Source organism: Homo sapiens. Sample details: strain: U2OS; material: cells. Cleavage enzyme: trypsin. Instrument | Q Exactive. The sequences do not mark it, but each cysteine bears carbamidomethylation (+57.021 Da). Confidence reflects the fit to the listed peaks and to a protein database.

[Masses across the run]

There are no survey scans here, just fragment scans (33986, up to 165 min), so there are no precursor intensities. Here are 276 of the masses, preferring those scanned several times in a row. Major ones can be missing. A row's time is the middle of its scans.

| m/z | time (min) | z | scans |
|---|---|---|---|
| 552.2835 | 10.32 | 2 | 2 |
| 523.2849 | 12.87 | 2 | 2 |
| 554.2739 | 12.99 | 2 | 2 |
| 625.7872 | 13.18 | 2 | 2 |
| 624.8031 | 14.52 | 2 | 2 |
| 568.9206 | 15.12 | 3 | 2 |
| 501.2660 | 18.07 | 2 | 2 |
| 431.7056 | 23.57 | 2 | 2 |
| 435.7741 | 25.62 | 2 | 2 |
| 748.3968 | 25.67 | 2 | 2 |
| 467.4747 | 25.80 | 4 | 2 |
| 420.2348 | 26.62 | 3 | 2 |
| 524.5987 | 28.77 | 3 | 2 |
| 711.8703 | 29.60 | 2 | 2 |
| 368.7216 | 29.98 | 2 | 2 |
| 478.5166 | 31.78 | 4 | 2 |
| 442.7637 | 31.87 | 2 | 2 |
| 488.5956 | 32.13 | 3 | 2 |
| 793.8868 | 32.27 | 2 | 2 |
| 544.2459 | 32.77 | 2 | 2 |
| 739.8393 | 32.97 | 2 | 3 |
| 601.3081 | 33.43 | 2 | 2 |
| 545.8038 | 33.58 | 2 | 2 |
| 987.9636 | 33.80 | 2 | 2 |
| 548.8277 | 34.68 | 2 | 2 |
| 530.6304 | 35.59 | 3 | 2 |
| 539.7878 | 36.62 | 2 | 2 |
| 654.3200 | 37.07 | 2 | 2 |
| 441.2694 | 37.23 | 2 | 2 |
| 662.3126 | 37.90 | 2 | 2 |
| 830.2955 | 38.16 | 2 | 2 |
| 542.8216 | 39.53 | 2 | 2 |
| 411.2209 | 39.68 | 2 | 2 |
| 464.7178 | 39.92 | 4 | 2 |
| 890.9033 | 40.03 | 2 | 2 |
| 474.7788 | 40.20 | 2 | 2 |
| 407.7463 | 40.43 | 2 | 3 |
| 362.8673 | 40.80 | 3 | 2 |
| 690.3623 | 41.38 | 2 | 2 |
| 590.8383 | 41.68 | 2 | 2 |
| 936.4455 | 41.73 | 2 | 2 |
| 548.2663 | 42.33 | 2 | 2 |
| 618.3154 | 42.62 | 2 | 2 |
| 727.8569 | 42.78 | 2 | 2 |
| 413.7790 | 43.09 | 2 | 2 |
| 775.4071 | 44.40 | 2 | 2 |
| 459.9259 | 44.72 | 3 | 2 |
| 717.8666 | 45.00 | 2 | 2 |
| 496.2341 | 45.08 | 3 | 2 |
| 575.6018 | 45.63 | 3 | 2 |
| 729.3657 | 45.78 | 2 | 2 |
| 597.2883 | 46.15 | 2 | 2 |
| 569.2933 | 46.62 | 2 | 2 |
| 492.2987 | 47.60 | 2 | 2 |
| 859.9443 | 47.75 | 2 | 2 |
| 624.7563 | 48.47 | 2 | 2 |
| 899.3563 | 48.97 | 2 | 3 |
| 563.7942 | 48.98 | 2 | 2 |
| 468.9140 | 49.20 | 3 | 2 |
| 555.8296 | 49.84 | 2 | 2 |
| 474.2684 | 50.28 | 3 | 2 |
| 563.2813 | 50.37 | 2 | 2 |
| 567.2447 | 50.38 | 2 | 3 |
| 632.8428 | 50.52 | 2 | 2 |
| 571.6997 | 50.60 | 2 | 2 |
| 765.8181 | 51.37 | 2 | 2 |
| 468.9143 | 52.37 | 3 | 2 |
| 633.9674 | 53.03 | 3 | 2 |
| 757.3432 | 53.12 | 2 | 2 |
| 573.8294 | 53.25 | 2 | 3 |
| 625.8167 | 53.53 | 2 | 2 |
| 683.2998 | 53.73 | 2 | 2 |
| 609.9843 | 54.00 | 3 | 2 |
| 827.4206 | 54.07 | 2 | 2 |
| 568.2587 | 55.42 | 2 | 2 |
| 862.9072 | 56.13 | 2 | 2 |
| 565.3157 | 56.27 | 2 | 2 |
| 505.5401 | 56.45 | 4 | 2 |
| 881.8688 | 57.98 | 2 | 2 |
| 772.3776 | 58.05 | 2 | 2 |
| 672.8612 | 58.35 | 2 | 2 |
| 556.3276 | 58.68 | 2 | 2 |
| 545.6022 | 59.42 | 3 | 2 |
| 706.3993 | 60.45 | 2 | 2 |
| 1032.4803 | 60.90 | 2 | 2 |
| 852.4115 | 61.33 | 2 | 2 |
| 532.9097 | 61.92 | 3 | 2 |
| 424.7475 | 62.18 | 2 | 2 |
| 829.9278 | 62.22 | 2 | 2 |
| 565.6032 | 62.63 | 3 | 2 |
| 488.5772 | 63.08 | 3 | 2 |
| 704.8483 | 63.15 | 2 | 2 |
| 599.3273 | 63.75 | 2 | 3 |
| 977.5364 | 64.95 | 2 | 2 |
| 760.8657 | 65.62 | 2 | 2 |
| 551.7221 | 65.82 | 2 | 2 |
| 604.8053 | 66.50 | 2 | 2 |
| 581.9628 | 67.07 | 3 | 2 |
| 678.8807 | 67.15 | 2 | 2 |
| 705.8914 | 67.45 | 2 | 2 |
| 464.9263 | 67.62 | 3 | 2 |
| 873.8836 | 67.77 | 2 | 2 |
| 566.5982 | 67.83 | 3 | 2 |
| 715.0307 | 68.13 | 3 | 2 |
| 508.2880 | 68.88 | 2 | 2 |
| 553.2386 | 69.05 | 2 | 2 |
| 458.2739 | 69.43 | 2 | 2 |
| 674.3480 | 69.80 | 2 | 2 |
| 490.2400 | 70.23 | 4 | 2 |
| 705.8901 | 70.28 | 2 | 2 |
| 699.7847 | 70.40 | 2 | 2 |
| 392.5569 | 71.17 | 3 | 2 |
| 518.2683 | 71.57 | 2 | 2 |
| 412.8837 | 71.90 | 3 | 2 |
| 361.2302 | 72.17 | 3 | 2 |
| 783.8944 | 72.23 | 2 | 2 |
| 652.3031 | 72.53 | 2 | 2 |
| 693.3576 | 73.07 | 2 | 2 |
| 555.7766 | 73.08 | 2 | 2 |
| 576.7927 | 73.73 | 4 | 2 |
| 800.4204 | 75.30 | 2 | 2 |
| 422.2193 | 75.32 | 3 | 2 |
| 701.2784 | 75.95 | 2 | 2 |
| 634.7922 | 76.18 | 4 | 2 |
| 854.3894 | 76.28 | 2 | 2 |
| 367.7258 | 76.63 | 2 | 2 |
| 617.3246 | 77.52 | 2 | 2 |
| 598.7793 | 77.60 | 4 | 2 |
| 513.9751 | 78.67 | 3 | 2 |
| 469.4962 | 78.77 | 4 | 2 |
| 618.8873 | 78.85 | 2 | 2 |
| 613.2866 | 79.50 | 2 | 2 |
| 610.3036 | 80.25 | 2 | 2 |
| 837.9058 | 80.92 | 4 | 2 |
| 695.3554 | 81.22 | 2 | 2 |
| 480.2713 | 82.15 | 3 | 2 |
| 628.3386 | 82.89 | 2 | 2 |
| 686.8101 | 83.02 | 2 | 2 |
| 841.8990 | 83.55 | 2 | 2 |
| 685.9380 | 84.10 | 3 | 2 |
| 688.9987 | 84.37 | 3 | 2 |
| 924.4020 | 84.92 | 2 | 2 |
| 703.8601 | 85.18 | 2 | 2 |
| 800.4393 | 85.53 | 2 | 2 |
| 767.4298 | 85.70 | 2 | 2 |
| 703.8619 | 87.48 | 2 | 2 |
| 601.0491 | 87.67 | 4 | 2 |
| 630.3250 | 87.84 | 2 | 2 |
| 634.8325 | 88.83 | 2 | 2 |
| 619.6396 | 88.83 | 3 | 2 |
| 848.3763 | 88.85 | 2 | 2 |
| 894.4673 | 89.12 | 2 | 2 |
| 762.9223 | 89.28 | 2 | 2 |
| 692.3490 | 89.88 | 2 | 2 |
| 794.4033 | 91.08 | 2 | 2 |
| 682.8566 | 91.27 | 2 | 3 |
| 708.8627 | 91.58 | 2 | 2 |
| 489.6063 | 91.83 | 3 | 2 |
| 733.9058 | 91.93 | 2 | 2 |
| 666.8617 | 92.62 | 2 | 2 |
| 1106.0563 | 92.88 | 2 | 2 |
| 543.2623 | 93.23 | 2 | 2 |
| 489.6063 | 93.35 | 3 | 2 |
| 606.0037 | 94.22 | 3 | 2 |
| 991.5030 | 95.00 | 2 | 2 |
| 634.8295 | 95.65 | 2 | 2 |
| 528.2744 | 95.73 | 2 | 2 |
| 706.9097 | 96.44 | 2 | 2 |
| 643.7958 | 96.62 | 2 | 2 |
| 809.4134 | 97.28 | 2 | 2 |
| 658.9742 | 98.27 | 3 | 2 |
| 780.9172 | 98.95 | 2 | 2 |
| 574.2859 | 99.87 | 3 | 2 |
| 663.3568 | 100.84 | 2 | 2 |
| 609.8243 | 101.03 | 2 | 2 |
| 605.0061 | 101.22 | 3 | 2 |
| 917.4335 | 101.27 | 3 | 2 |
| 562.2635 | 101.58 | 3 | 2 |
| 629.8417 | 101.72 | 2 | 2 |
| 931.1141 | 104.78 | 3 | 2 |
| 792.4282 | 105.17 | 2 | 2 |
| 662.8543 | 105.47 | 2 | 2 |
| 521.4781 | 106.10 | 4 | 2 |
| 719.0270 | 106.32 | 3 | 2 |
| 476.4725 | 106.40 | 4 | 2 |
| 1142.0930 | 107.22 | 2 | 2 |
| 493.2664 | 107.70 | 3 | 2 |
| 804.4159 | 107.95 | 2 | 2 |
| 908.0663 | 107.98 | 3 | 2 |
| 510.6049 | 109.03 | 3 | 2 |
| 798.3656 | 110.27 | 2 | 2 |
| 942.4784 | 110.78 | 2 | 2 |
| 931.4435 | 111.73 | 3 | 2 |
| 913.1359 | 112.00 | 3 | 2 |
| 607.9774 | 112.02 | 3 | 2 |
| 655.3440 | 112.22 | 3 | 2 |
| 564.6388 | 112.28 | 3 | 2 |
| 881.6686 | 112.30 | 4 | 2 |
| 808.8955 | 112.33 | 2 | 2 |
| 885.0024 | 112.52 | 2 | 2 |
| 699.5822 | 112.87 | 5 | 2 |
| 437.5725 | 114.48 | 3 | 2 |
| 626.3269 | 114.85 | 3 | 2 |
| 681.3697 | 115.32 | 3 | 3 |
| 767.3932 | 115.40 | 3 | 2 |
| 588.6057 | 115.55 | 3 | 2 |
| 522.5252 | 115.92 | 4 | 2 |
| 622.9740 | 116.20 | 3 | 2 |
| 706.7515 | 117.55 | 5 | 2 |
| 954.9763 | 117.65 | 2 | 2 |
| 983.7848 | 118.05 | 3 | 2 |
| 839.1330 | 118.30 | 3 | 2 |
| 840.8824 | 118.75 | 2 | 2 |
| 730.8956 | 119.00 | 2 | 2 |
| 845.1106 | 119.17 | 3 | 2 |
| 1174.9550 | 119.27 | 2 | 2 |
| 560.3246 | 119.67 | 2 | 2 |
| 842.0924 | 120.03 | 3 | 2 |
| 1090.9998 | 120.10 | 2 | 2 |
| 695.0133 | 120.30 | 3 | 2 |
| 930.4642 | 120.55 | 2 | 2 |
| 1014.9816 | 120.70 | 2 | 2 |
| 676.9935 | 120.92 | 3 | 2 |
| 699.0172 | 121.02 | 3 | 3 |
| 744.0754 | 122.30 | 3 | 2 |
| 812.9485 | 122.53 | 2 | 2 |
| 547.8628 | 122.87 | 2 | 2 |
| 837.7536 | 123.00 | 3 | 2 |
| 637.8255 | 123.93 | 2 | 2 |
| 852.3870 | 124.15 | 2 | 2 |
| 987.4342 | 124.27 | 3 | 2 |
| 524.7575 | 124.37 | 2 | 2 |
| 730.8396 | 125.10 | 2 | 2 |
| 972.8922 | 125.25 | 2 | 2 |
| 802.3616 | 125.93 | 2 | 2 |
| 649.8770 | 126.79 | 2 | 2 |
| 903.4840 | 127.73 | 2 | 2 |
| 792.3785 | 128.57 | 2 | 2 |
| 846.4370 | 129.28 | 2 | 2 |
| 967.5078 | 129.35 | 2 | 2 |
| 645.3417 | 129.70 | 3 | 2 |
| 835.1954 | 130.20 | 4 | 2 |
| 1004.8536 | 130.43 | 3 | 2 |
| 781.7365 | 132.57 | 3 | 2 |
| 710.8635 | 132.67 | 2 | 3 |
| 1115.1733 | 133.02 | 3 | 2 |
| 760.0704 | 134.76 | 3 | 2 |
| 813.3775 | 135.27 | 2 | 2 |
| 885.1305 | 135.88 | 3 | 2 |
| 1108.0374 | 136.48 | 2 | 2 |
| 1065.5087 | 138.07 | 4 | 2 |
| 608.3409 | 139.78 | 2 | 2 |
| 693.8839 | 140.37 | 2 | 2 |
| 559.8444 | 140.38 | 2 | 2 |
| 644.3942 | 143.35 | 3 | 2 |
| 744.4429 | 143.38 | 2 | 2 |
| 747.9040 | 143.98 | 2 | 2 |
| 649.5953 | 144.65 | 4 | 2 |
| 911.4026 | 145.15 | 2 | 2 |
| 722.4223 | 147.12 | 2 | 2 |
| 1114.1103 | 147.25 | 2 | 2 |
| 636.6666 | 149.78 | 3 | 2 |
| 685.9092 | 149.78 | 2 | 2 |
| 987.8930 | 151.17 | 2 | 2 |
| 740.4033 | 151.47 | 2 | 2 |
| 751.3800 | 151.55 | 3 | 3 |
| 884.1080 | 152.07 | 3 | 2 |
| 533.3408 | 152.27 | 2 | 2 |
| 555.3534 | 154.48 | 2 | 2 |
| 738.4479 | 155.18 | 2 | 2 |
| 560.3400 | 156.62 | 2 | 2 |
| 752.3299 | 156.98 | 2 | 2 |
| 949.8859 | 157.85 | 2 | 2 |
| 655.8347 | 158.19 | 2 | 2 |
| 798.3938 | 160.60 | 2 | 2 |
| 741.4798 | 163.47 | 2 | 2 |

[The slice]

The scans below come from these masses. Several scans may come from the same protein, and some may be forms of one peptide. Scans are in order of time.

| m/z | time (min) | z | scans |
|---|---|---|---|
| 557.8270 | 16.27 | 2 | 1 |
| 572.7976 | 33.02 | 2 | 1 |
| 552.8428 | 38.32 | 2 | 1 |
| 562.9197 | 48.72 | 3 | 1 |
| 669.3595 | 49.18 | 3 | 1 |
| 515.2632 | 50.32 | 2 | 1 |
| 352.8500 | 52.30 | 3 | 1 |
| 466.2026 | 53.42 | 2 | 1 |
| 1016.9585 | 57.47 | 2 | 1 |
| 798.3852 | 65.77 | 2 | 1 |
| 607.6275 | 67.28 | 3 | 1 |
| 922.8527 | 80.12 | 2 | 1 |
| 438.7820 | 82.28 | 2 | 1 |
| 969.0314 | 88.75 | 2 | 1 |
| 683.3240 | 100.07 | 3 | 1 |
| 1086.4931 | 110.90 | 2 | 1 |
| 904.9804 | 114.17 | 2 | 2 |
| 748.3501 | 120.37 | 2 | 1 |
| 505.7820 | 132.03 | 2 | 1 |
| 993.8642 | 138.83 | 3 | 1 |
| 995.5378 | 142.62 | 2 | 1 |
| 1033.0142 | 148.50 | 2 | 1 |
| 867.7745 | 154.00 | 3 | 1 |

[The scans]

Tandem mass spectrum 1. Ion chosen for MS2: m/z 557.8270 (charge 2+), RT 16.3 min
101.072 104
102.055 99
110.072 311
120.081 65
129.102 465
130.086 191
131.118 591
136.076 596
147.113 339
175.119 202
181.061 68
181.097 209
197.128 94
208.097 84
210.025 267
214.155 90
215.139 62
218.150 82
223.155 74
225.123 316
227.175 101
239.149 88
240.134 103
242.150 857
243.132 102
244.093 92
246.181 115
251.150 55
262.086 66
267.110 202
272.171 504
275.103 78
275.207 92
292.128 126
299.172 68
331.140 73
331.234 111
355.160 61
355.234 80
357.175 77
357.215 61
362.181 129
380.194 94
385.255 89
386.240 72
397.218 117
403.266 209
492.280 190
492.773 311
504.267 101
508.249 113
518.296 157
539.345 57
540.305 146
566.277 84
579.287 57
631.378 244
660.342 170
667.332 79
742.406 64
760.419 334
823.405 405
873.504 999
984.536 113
What each peak is:
ion	m/z
Imm-Q	101.07
Imm-E	102.06
y1-18	129.10
y1-17	130.09
y1	147.11
a2	214.16
internal-LE-28	215.14
b2-17	225.12
b2	242.15
internal-LE	243.13
internal-DQ	244.09
y2	275.21
b3	355.23
internal-IDQ	357.18
y3-18	385.26
y3-17	386.24
y3	403.27
y8-18^2	492.28
y8-17^2	492.77
y4	518.30
y5	631.38
y6-18	742.41
y6	760.42
y7	873.50
y8-17	984.54
Sequence: LQLEIDQKK 99%
Protein: Nuclear migration protein nudC (NUDC, Q9Y266)

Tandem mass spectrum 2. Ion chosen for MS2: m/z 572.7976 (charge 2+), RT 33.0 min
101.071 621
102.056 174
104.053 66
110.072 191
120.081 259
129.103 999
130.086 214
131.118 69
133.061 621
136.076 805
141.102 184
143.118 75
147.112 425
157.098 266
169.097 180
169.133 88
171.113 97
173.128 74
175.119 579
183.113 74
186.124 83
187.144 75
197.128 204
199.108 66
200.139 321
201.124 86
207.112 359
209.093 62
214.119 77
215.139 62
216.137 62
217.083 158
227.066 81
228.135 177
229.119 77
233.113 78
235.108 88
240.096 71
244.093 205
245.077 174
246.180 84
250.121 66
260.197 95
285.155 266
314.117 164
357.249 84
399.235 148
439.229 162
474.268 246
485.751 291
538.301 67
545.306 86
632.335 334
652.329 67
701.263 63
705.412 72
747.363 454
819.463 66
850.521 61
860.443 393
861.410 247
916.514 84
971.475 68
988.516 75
What each peak is:
ion	m/z
Imm-Q	101.07
Imm-E	102.06
a2	129.10
b2	157.10
y1	175.12
b3	285.16
y3-18	399.24
y4	474.27
y9-18^2	485.75
y5	545.31
y6	632.34
y7	747.36
y8	860.44
y9-17	971.48
y9	988.52
Sequence: GVQLDSAGLER 90%
Protein: Alanine--tRNA ligase, mitochondrial (AARS2, Q5JTZ9)

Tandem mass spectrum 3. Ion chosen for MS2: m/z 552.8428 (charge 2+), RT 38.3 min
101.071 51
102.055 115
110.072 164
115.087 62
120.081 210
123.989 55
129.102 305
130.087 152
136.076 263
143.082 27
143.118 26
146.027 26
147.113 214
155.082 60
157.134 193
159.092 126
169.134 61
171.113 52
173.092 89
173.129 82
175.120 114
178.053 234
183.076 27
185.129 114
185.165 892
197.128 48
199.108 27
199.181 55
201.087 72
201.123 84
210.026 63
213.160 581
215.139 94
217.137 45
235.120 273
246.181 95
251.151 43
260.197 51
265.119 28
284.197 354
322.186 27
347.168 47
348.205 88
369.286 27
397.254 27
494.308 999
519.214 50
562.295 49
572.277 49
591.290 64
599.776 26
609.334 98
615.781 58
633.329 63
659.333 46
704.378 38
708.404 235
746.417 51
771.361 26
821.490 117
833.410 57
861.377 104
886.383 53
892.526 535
What each peak is:
ion	m/z
Imm-H	110.07
y1-18	129.10
y1-17	130.09
internal-VA-28	143.12
y1	147.11
internal-AI-28	157.13
internal-VA	171.11
internal-AI	185.13
a2	185.17
b2	213.16
internal-PH	235.12
internal-HI	251.15
y2	260.20
b3	284.20
internal-PHI	348.21
y3	397.25
y4	494.31
y5	609.33
y6	708.40
y7	821.49
y8	892.53
Sequence: LVAIVDPHIK 99%
Protein: Neutral alpha-glucosidase AB (GANAB, Q14697)

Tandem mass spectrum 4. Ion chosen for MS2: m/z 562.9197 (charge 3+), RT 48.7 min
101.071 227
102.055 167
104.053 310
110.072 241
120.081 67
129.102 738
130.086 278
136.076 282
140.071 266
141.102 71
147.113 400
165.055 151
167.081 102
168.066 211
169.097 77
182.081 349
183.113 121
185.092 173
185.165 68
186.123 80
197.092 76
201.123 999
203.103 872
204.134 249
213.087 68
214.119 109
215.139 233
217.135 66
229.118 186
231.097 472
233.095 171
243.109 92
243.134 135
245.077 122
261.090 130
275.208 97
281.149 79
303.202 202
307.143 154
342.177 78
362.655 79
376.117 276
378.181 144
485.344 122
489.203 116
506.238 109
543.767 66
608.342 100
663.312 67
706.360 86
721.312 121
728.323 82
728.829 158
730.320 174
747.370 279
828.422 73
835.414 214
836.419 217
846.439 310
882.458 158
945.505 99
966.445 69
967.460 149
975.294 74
What each peak is: no ion series assigned
Sequence: not identified

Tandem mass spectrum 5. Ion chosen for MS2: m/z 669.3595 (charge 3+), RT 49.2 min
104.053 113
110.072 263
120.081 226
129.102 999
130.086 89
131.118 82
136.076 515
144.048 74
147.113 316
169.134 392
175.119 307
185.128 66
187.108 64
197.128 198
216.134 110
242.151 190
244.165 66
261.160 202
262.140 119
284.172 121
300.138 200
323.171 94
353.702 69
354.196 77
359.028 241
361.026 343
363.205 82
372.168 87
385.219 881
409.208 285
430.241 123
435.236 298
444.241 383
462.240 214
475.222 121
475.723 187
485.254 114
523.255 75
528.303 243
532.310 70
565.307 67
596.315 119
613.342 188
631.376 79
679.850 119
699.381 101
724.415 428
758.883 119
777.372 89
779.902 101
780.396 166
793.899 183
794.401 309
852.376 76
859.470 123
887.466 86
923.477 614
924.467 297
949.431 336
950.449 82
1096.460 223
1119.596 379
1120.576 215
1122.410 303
What each peak is:
ion	m/z
Imm-H	110.07
y1-18	129.10
y1-17	130.09
Imm-Y	136.08
y1	147.11
y2	284.17
b6-18^2	353.70
b6-17^2	354.20
b3	385.22
b7-18^2	435.24
b7^2	444.24
y7^2	462.24
b5	596.32
internal-PNKYPV	699.38
b6	724.42
internal-PENWLH	777.37
b7	887.47
y7	923.48
y9	1119.60
Sequence: RLDPNKYPVPENWLHK 90%
Protein: Flap endonuclease 1 (FEN1, P39748)

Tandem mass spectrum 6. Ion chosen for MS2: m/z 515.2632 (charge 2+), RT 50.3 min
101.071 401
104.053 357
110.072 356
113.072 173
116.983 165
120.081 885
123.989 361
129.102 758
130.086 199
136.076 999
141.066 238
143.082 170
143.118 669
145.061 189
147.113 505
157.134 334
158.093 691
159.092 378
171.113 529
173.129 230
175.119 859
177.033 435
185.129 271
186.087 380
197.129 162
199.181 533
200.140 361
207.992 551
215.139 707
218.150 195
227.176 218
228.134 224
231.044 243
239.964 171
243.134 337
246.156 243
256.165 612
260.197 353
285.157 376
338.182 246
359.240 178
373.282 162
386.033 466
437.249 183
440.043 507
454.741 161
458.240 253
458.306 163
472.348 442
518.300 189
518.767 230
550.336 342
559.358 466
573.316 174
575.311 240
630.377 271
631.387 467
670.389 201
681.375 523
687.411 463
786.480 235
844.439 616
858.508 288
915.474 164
What each peak is:
ion	m/z
Imm-M	104.05
Imm-Y	136.08
a2	158.09
y1	175.12
b2	186.09
y2	338.18
y3	437.25
y7^2	458.24
y4	550.34
y5	681.38
y6	844.44
y7	915.47
Sequence: NAYMLVYR 99%
Protein: Ubiquitin carboxyl-terminal hydrolase 48 (USP48, Q86UV5)

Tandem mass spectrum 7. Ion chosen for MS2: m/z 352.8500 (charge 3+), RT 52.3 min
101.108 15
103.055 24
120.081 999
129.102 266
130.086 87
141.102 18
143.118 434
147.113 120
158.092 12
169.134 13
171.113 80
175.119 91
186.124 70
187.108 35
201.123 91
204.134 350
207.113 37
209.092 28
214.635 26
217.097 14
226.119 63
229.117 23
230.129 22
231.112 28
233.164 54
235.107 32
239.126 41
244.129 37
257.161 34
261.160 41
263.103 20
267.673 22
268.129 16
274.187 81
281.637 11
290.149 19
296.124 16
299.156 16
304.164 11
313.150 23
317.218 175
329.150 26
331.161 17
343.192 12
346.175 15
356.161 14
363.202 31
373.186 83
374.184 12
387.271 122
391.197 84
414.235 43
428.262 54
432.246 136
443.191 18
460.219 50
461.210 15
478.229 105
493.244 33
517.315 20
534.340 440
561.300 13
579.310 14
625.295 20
What each peak is:
ion	m/z
Imm-K	101.11
Imm-F	120.08
y1-18	129.10
y1-17	130.09
internal-LG-28	143.12
y1	147.11
internal-LG	171.11
y2-18	186.12
y2-17	187.11
internal-DL-28	201.12
y2	204.13
internal-FS-28	207.11
internal-FS-18	217.10
b2-18	226.12
internal-DL	229.12
internal-FS	235.11
b2	244.13
internal-FD	263.10
b5^2	313.15
y3	317.22
a3	363.20
b3-18	373.19
b3	391.20
y4-18	414.24
y4	432.25
b4-18	460.22
b4	478.23
y5-18	561.30
y5	579.31
b5	625.30
Sequence: DKFSFDLGK 99%
Protein: Peptidyl-prolyl cis-trans isomerase FKBP4 (FKBP4, Q02790)

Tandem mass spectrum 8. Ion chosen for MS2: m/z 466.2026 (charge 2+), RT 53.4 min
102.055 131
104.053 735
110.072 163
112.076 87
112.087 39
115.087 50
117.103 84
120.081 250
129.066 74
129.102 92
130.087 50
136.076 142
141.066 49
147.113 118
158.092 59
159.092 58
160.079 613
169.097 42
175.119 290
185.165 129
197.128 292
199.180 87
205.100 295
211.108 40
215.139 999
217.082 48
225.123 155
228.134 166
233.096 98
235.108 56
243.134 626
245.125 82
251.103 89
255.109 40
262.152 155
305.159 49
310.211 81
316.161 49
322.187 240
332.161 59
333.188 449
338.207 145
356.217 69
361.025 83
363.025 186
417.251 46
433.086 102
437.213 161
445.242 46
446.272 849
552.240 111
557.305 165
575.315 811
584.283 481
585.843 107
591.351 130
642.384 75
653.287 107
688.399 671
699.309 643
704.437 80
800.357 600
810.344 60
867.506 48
What each peak is:
ion	m/z
Imm-M	104.05
Imm-R-17	112.09
Imm-F	120.08
a2	205.10
b2	233.10
y2-17	305.16
y2	322.19
y3	437.21
y4	584.28
y5	699.31
y6	800.36
Sequence: MTDFDRF 99%
Protein: Large ribosomal subunit protein eL14 (RPL14, P50914)

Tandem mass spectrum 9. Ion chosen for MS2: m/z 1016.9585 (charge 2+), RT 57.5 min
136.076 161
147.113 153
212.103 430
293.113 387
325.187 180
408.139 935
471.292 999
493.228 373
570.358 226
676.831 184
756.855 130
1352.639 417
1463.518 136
What each peak is:
ion	m/z
Imm-Y	136.08
y1	147.11
internal-PN	212.10
b2	293.11
internal-PNI	325.19
b3	408.14
y4	471.29
y5	570.36
y12^2	676.83
y13^2	756.86
Sequence: YEDICPSTHNMDVPNIK 90%
Protein: Eukaryotic translation initiation factor 5A-1 (EIF5A, P63241) (or a close relative)

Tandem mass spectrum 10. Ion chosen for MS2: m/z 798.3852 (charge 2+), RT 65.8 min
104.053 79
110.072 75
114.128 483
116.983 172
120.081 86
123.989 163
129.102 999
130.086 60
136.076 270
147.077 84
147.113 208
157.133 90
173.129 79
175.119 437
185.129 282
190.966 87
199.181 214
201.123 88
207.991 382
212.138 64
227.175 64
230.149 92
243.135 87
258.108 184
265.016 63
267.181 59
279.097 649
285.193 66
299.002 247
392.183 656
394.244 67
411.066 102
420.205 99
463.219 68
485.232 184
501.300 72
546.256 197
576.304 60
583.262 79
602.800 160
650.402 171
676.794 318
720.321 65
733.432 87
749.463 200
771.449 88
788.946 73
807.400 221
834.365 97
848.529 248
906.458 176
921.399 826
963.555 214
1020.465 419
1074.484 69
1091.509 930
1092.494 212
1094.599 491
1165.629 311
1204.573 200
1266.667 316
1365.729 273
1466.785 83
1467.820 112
What each peak is:
ion	m/z
Imm-M	104.05
Imm-H	110.07
Imm-Y	136.08
y1	175.12
b2	279.10
b3	392.18
y4	420.21
y10^2	546.26
b5	576.30
y5	583.26
y11^2	602.80
y6	720.32
y7	834.37
y8	921.40
y9	1020.47
y10-17	1074.48
y10	1091.51
y11	1204.57
Sequence: YDLIAVSNHYGGMR 99%
Protein: Ubiquitin carboxyl-terminal hydrolase 11 (USP11, P51784)

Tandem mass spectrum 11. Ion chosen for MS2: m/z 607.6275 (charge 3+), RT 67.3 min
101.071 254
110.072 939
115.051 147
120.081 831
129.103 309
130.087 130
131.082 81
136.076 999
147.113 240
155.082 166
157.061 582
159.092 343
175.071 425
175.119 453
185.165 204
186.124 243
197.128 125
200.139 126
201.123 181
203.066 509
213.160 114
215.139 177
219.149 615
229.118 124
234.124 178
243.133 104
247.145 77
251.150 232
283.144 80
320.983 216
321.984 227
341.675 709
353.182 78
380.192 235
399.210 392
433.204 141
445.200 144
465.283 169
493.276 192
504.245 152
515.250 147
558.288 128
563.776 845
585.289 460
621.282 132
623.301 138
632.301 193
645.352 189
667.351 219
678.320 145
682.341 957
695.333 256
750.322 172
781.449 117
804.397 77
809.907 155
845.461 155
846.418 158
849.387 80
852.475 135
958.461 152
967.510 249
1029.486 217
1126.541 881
What each peak is:
ion	m/z
Imm-Q	101.07
Imm-H	110.07
Imm-W	159.09
y1	175.12
y4-18	558.29
b11^2	623.30
y6	804.40
y14^2	846.42
y8	958.46
Sequence: EPQHEELPGLDSQWR 50% or something else 50%
Protein: Ubiquitin carboxyl-terminal hydrolase 11 (USP11, P51784), if the peptide is right

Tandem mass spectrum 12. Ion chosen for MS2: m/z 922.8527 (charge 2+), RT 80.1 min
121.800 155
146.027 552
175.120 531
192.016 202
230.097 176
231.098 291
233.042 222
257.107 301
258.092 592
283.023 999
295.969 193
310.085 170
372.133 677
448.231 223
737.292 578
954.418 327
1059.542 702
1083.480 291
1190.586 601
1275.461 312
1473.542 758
What each peak is: no ion series assigned
Sequence: none found

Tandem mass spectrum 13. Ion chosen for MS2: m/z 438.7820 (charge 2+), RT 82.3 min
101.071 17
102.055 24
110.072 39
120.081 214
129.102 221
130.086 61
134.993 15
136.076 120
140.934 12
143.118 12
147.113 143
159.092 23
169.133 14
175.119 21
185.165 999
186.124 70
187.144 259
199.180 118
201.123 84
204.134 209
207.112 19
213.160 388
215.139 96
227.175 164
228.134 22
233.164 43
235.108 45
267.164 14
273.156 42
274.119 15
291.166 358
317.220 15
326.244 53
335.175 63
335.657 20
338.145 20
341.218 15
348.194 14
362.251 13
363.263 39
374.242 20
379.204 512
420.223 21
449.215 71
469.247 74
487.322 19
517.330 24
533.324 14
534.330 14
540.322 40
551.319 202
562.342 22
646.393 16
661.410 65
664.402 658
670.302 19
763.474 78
What each peak is:
ion	m/z
Imm-F	120.08
y1-18	129.10
y1-17	130.09
y1	147.11
a2	185.17
y2-18	186.12
internal-LL-28	199.18
y2	204.13
internal-FS-28	207.11
b2	213.16
internal-LL	227.18
internal-FS	235.11
y3-18	273.16
y3	291.17
b3	326.24
internal-LFS	348.19
internal-LLF	374.24
y4-18	420.22
y5	551.32
y6-18	646.39
y6	664.40
y7	763.47
Sequence: LVLLFSGK 99%
Protein: Phosphomevalonate kinase (PMVK, Q15126)

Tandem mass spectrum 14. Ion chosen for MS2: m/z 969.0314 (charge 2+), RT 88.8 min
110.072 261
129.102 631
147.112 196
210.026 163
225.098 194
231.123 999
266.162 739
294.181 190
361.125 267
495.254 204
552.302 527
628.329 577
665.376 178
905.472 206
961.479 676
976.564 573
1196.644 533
What each peak is:
ion	m/z
Imm-H	110.07
y1-18	129.10
y1	147.11
internal-HS	225.10
b2	266.16
y4	552.30
b5	628.33
y5	665.38
b8	961.48
y8	976.56
y10	1196.64
Sequence: KHSQFIGYPITLYLEK 45% or KHSQFLGYPITLYLEK 45%
Protein: Heat shock protein HSP 90-beta (HSP90AB1, P08238) (or a close relative)

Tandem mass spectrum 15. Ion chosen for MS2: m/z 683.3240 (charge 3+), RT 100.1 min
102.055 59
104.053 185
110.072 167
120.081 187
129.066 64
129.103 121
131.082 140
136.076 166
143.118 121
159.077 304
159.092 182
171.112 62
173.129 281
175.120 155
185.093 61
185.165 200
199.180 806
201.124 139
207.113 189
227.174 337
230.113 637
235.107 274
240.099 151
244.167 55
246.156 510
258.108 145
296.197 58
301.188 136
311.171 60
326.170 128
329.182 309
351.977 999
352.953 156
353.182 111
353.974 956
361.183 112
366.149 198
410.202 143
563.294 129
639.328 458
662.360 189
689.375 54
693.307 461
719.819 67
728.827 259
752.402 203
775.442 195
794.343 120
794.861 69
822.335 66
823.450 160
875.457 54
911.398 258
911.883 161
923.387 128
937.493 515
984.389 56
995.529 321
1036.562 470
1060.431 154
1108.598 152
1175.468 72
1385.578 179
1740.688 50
What each peak is:
ion	m/z
Imm-M	104.05
Imm-H	110.07
Imm-F	120.08
y1	175.12
a2	199.18
b2	227.17
y2	246.16
b3-18	296.20
internal-PID	326.17
y3	361.18
internal-SFM	366.15
b10^2	563.29
y12^2	693.31
y13-18^2	719.82
y13^2	728.83
y14^2	794.34
y7	822.34
y16^2	911.40
y8	923.39
y9	1060.43
y10	1175.47
Sequence: LLSFMAPIDHTTMNDDAR 99%
Protein: Protein AATF (AATF, Q9NY61)

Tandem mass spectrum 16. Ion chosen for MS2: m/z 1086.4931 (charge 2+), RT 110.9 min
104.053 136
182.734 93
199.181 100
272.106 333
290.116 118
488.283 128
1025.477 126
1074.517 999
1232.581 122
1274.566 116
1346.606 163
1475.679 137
What each peak is:
ion	m/z
Imm-M	104.05
b3-18	272.11
b3	290.12
y4	488.28
y10	1074.52
y12	1232.58
y14	1475.68
Sequence: ASMMYLENGTPDTAAMALER 90%
Protein: Gamma-soluble NSF attachment protein (NAPG, Q99747)

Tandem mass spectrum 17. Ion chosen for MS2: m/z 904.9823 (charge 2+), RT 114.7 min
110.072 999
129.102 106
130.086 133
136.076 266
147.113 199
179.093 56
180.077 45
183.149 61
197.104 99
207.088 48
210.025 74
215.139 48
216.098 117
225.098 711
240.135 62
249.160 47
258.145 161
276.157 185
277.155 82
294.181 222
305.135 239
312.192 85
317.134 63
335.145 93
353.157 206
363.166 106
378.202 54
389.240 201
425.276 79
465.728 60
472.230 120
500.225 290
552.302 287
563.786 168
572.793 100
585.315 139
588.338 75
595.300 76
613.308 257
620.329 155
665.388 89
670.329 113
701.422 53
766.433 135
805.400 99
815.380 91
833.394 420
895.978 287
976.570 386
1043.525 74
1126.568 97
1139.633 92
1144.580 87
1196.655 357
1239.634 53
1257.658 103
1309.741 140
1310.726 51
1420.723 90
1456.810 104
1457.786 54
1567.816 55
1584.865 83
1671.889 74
What each peak is:
ion	m/z
Imm-H	110.07
y1-18	129.10
y1-17	130.09
Imm-Y	136.08
y1	147.11
a2	197.10
b2-18	207.09
internal-IT	215.14
internal-SQ	216.10
b2	225.10
internal-LY-28	249.16
y2-18	258.15
y2	276.16
internal-LY	277.16
internal-PIT-18	294.18
internal-PIT	312.19
b3-18	335.15
b3	353.16
internal-SQF	363.17
internal-TLY	378.20
y3	389.24
internal-PITL	425.28
b8^2	465.73
a4	472.23
b4	500.23
y4	552.30
b10-18^2	563.79
b10^2	572.79
a5	585.32
internal-PITLY	588.34
b5-18	595.30
b5	613.31
b11-18^2	620.33
y5	665.39
b6	670.33
internal-PITLYL	701.42
y6	766.43
a7	805.40
b7-18	815.38
b7	833.39
parent-18^2	895.98
y8	976.57
b9	1043.53
b10-18	1126.57
y9	1139.63
b10	1144.58
y10	1196.66
b11	1257.66
y11	1309.74
b12	1420.72
y12	1456.81
y13	1584.87
y14	1671.89
Sequence: HSQFIGYPITLYLEK 50% or HSQFLGYPITLYLEK 50%
Protein: Heat shock protein HSP 90-beta (HSP90AB1, P08238) (or a close relative)

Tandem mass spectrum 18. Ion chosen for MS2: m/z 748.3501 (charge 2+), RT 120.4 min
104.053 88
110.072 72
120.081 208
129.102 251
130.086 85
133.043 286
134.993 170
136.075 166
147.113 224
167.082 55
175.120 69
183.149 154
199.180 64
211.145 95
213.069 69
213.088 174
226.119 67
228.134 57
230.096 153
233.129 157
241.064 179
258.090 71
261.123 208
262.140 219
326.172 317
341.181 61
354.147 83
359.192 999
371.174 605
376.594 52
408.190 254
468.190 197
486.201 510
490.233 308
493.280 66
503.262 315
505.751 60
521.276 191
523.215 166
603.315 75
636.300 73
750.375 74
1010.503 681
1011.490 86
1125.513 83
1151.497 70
What each peak is:
ion	m/z
Imm-M	104.05
Imm-F	120.08
y1-18	129.10
y1-17	130.09
a1	133.04
Imm-Y	136.08
y1	147.11
internal-PL-28	183.15
internal-PL	211.15
internal-DP	213.09
a2	230.10
internal-PY-28	233.13
b2	258.09
internal-PY	261.12
y2	262.14
internal-PLD	326.17
y3-18	341.18
y3	359.19
b3	371.17
internal-PYF	408.19
b4-18	468.19
b4	486.20
y4	490.23
y8^2	505.75
internal-PYFI	521.28
internal-DPYF	523.22
y5	603.32
y6	750.38
y8	1010.50
y9	1125.51
Sequence: CPLDPYFIMPDK 99%
Protein: DNA replication licensing factor MCM5 (MCM5, P33992)

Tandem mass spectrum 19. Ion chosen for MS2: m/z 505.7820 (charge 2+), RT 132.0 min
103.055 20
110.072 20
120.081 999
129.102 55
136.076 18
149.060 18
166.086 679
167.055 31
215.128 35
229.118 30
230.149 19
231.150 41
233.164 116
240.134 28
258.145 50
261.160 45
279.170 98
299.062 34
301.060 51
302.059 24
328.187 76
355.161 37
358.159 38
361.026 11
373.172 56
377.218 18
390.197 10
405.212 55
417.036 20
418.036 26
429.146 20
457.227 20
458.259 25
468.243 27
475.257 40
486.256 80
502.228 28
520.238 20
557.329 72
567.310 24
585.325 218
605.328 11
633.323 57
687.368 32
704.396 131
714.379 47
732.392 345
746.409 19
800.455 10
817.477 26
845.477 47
What each peak is:
ion	m/z
Imm-F	120.08
y1	166.09
internal-DL	229.12
a2	230.15
b2-18	240.13
b2	258.15
y2-18	261.16
y2	279.17
internal-DLV	328.19
b3-18	355.16
internal-EDL	358.16
b3	373.17
internal-EDLV	457.23
a4	458.26
b4-18	468.24
internal-DLVF	475.26
b4	486.26
a5	557.33
b5-18	567.31
b5	585.33
a6	704.40
b6-18	714.38
b6	732.39
a7	817.48
b7	845.48
Sequence: KEDLVFIF 99%
Protein: Cofilin-1 (CFL1, P23528) (or a close relative)

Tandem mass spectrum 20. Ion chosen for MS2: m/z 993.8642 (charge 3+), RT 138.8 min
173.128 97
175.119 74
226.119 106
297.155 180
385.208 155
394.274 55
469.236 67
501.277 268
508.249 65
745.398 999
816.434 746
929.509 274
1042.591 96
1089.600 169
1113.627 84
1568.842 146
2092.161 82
What each peak is:
ion	m/z
a2	173.13
y1	175.12
internal-PQ	226.12
internal-PQA	297.16
internal-PSVT	385.21
y4	501.28
y6	745.40
y7	816.43
y8	929.51
y9	1042.59
y10	1113.63
Sequence: TVESGLEVAAAPSVTPQAGTALLAPFPTQR 60% or something else 40%
Protein: Host cell factor 1 (HCFC1, P51610), if the peptide is right

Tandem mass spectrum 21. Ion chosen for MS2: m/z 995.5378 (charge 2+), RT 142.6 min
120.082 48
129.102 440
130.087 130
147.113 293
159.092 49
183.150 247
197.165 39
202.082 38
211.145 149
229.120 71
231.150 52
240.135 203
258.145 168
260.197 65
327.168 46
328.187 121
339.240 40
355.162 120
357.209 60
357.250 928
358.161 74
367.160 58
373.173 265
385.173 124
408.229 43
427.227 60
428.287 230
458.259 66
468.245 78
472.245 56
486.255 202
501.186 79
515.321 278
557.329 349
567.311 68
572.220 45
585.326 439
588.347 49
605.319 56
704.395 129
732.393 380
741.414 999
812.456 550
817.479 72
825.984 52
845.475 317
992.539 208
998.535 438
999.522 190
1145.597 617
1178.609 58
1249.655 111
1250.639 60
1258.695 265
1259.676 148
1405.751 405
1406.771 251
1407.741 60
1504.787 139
Against scan 19, this peptide measures about 979.51 Da heavier. Recurring here: that scan's b2, b3, b4, b5, b6 and b7. Moved by the same mass: scan 19's y1 to 1145.60 (y10 here), y2 to 1258.70 (y11 here).
What each peak is:
ion	m/z
Imm-F	120.08
y1-18	129.10
y1-17	130.09
y1	147.11
Imm-W	159.09
internal-PL-28	183.15
internal-PL	211.15
internal-DL	229.12
b2-18	240.14
b2	258.15
y2	260.20
internal-DLV	328.19
y3-18	339.24
b3-18	355.16
y3	357.25
internal-EDL	358.16
b3	373.17
internal-APES	385.17
internal-FIF	408.23
y4	428.29
a4	458.26
b4-18	468.25
b4	486.26
y5	515.32
a5	557.33
b5-18	567.31
b5	585.33
a6	704.40
b6	732.39
y7	741.41
y8	812.46
a7	817.48
b7	845.48
b8	992.54
y9	998.54
y10	1145.60
b9	1178.61
b10	1249.66
y11	1258.70
y12	1405.75
Sequence: KEDLVFIFWAPESAPLK 99%
Protein: Cofilin-1 (CFL1, P23528) (or a close relative)

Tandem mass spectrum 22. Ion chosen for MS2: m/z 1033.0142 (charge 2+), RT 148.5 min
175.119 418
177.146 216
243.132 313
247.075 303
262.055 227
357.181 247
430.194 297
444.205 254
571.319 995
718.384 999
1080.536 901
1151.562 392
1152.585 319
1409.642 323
What each peak is:
ion	m/z
y1	175.12
internal-EL	243.13
b4	430.19
internal-SNEL	444.21
y5	571.32
y6	718.38
y9	1080.54
y10	1151.56
y12	1409.64
Sequence: VSNELLEEAFSQFGPIER 90%
Protein: Splicing factor, proline- and glutamine-rich (SFPQ, P23246)

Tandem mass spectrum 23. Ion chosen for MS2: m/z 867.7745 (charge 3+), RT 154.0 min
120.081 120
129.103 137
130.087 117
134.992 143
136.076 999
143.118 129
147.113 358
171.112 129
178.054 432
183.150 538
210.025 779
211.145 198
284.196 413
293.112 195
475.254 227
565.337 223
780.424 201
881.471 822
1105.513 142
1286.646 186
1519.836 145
What each peak is:
ion	m/z
Imm-F	120.08
y1-18	129.10
y1-17	130.09
Imm-Y	136.08
a2	143.12
y1	147.11
b2	171.11
internal-PI-28	183.15
internal-PI	211.15
b3	284.20
internal-YE	293.11
y5	565.34
y7	780.42
y8	881.47
b11	1105.51
Sequence: GIIYGTDGQEAPIYELTSQFTGLK 90%
Protein: Caspase-8 (CASP8, Q14790)

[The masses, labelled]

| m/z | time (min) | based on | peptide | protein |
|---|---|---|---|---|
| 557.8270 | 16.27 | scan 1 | LQLEIDQKK | NUDC |
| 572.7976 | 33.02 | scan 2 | GVQLDSAGLER | AARS2 |
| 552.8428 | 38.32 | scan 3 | LVAIVDPHIK | GANAB |
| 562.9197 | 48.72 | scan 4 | no label | - |
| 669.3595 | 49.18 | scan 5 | RLDPNKYPVPENWLHK | FEN1 |
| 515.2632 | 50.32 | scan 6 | NAYMLVYR | USP48 |
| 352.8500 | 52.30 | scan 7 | DKFSFDLGK | FKBP4 |
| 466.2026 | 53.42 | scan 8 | MTDFDRF | RPL14 |
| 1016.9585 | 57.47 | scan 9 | YEDICPSTHNMDVPNIK | EIF5A (or a close relative) |
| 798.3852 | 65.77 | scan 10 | YDLIAVSNHYGGMR | USP11 |
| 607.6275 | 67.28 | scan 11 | EPQHEELPGLDSQWR (only a guess) | USP11, if the peptide is right |
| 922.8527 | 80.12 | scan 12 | no label | - |
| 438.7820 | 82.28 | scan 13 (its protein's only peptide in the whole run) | LVLLFSGK | PMVK (rests on one peptide) |
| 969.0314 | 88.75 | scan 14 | KHSQFIGYPITLYLEK (I or L uncertain) | HSP90AB1 (or a close relative) |
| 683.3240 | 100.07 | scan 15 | LLSFMAPIDHTTMNDDAR | AATF |
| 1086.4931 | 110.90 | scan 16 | ASMMYLENGTPDTAAMALER | NAPG |
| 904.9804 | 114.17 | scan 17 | HSQFIGYPITLYLEK (I or L uncertain) | HSP90AB1 (or a close relative) |
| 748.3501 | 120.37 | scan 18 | CPLDPYFIMPDK | MCM5 |
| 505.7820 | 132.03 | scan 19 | KEDLVFIF | CFL1 (or a close relative) |
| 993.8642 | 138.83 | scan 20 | TVESGLEVAAAPSVTPQAGTALLAPFPTQR (uncertain) | HCFC1, if the peptide is right |
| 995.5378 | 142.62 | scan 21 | KEDLVFIFWAPESAPLK | CFL1 (or a close relative) |
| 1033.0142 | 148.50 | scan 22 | VSNELLEEAFSQFGPIER | SFPQ |
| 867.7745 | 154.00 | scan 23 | GIIYGTDGQEAPIYELTSQFTGLK | CASP8 |

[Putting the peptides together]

- Scans 14 and 17: 2 peptides of Heat shock protein HSP 90-beta (HSP90AB1, P08238). These scans cover residues 204-219 of its 724 residues. Each could also come from a close relative.
- Scans 19 and 21: 2 peptides of Cofilin-1 (CFL1, P23528). These scans cover residues 96-112 of its 166 residues. Each could also come from a close relative.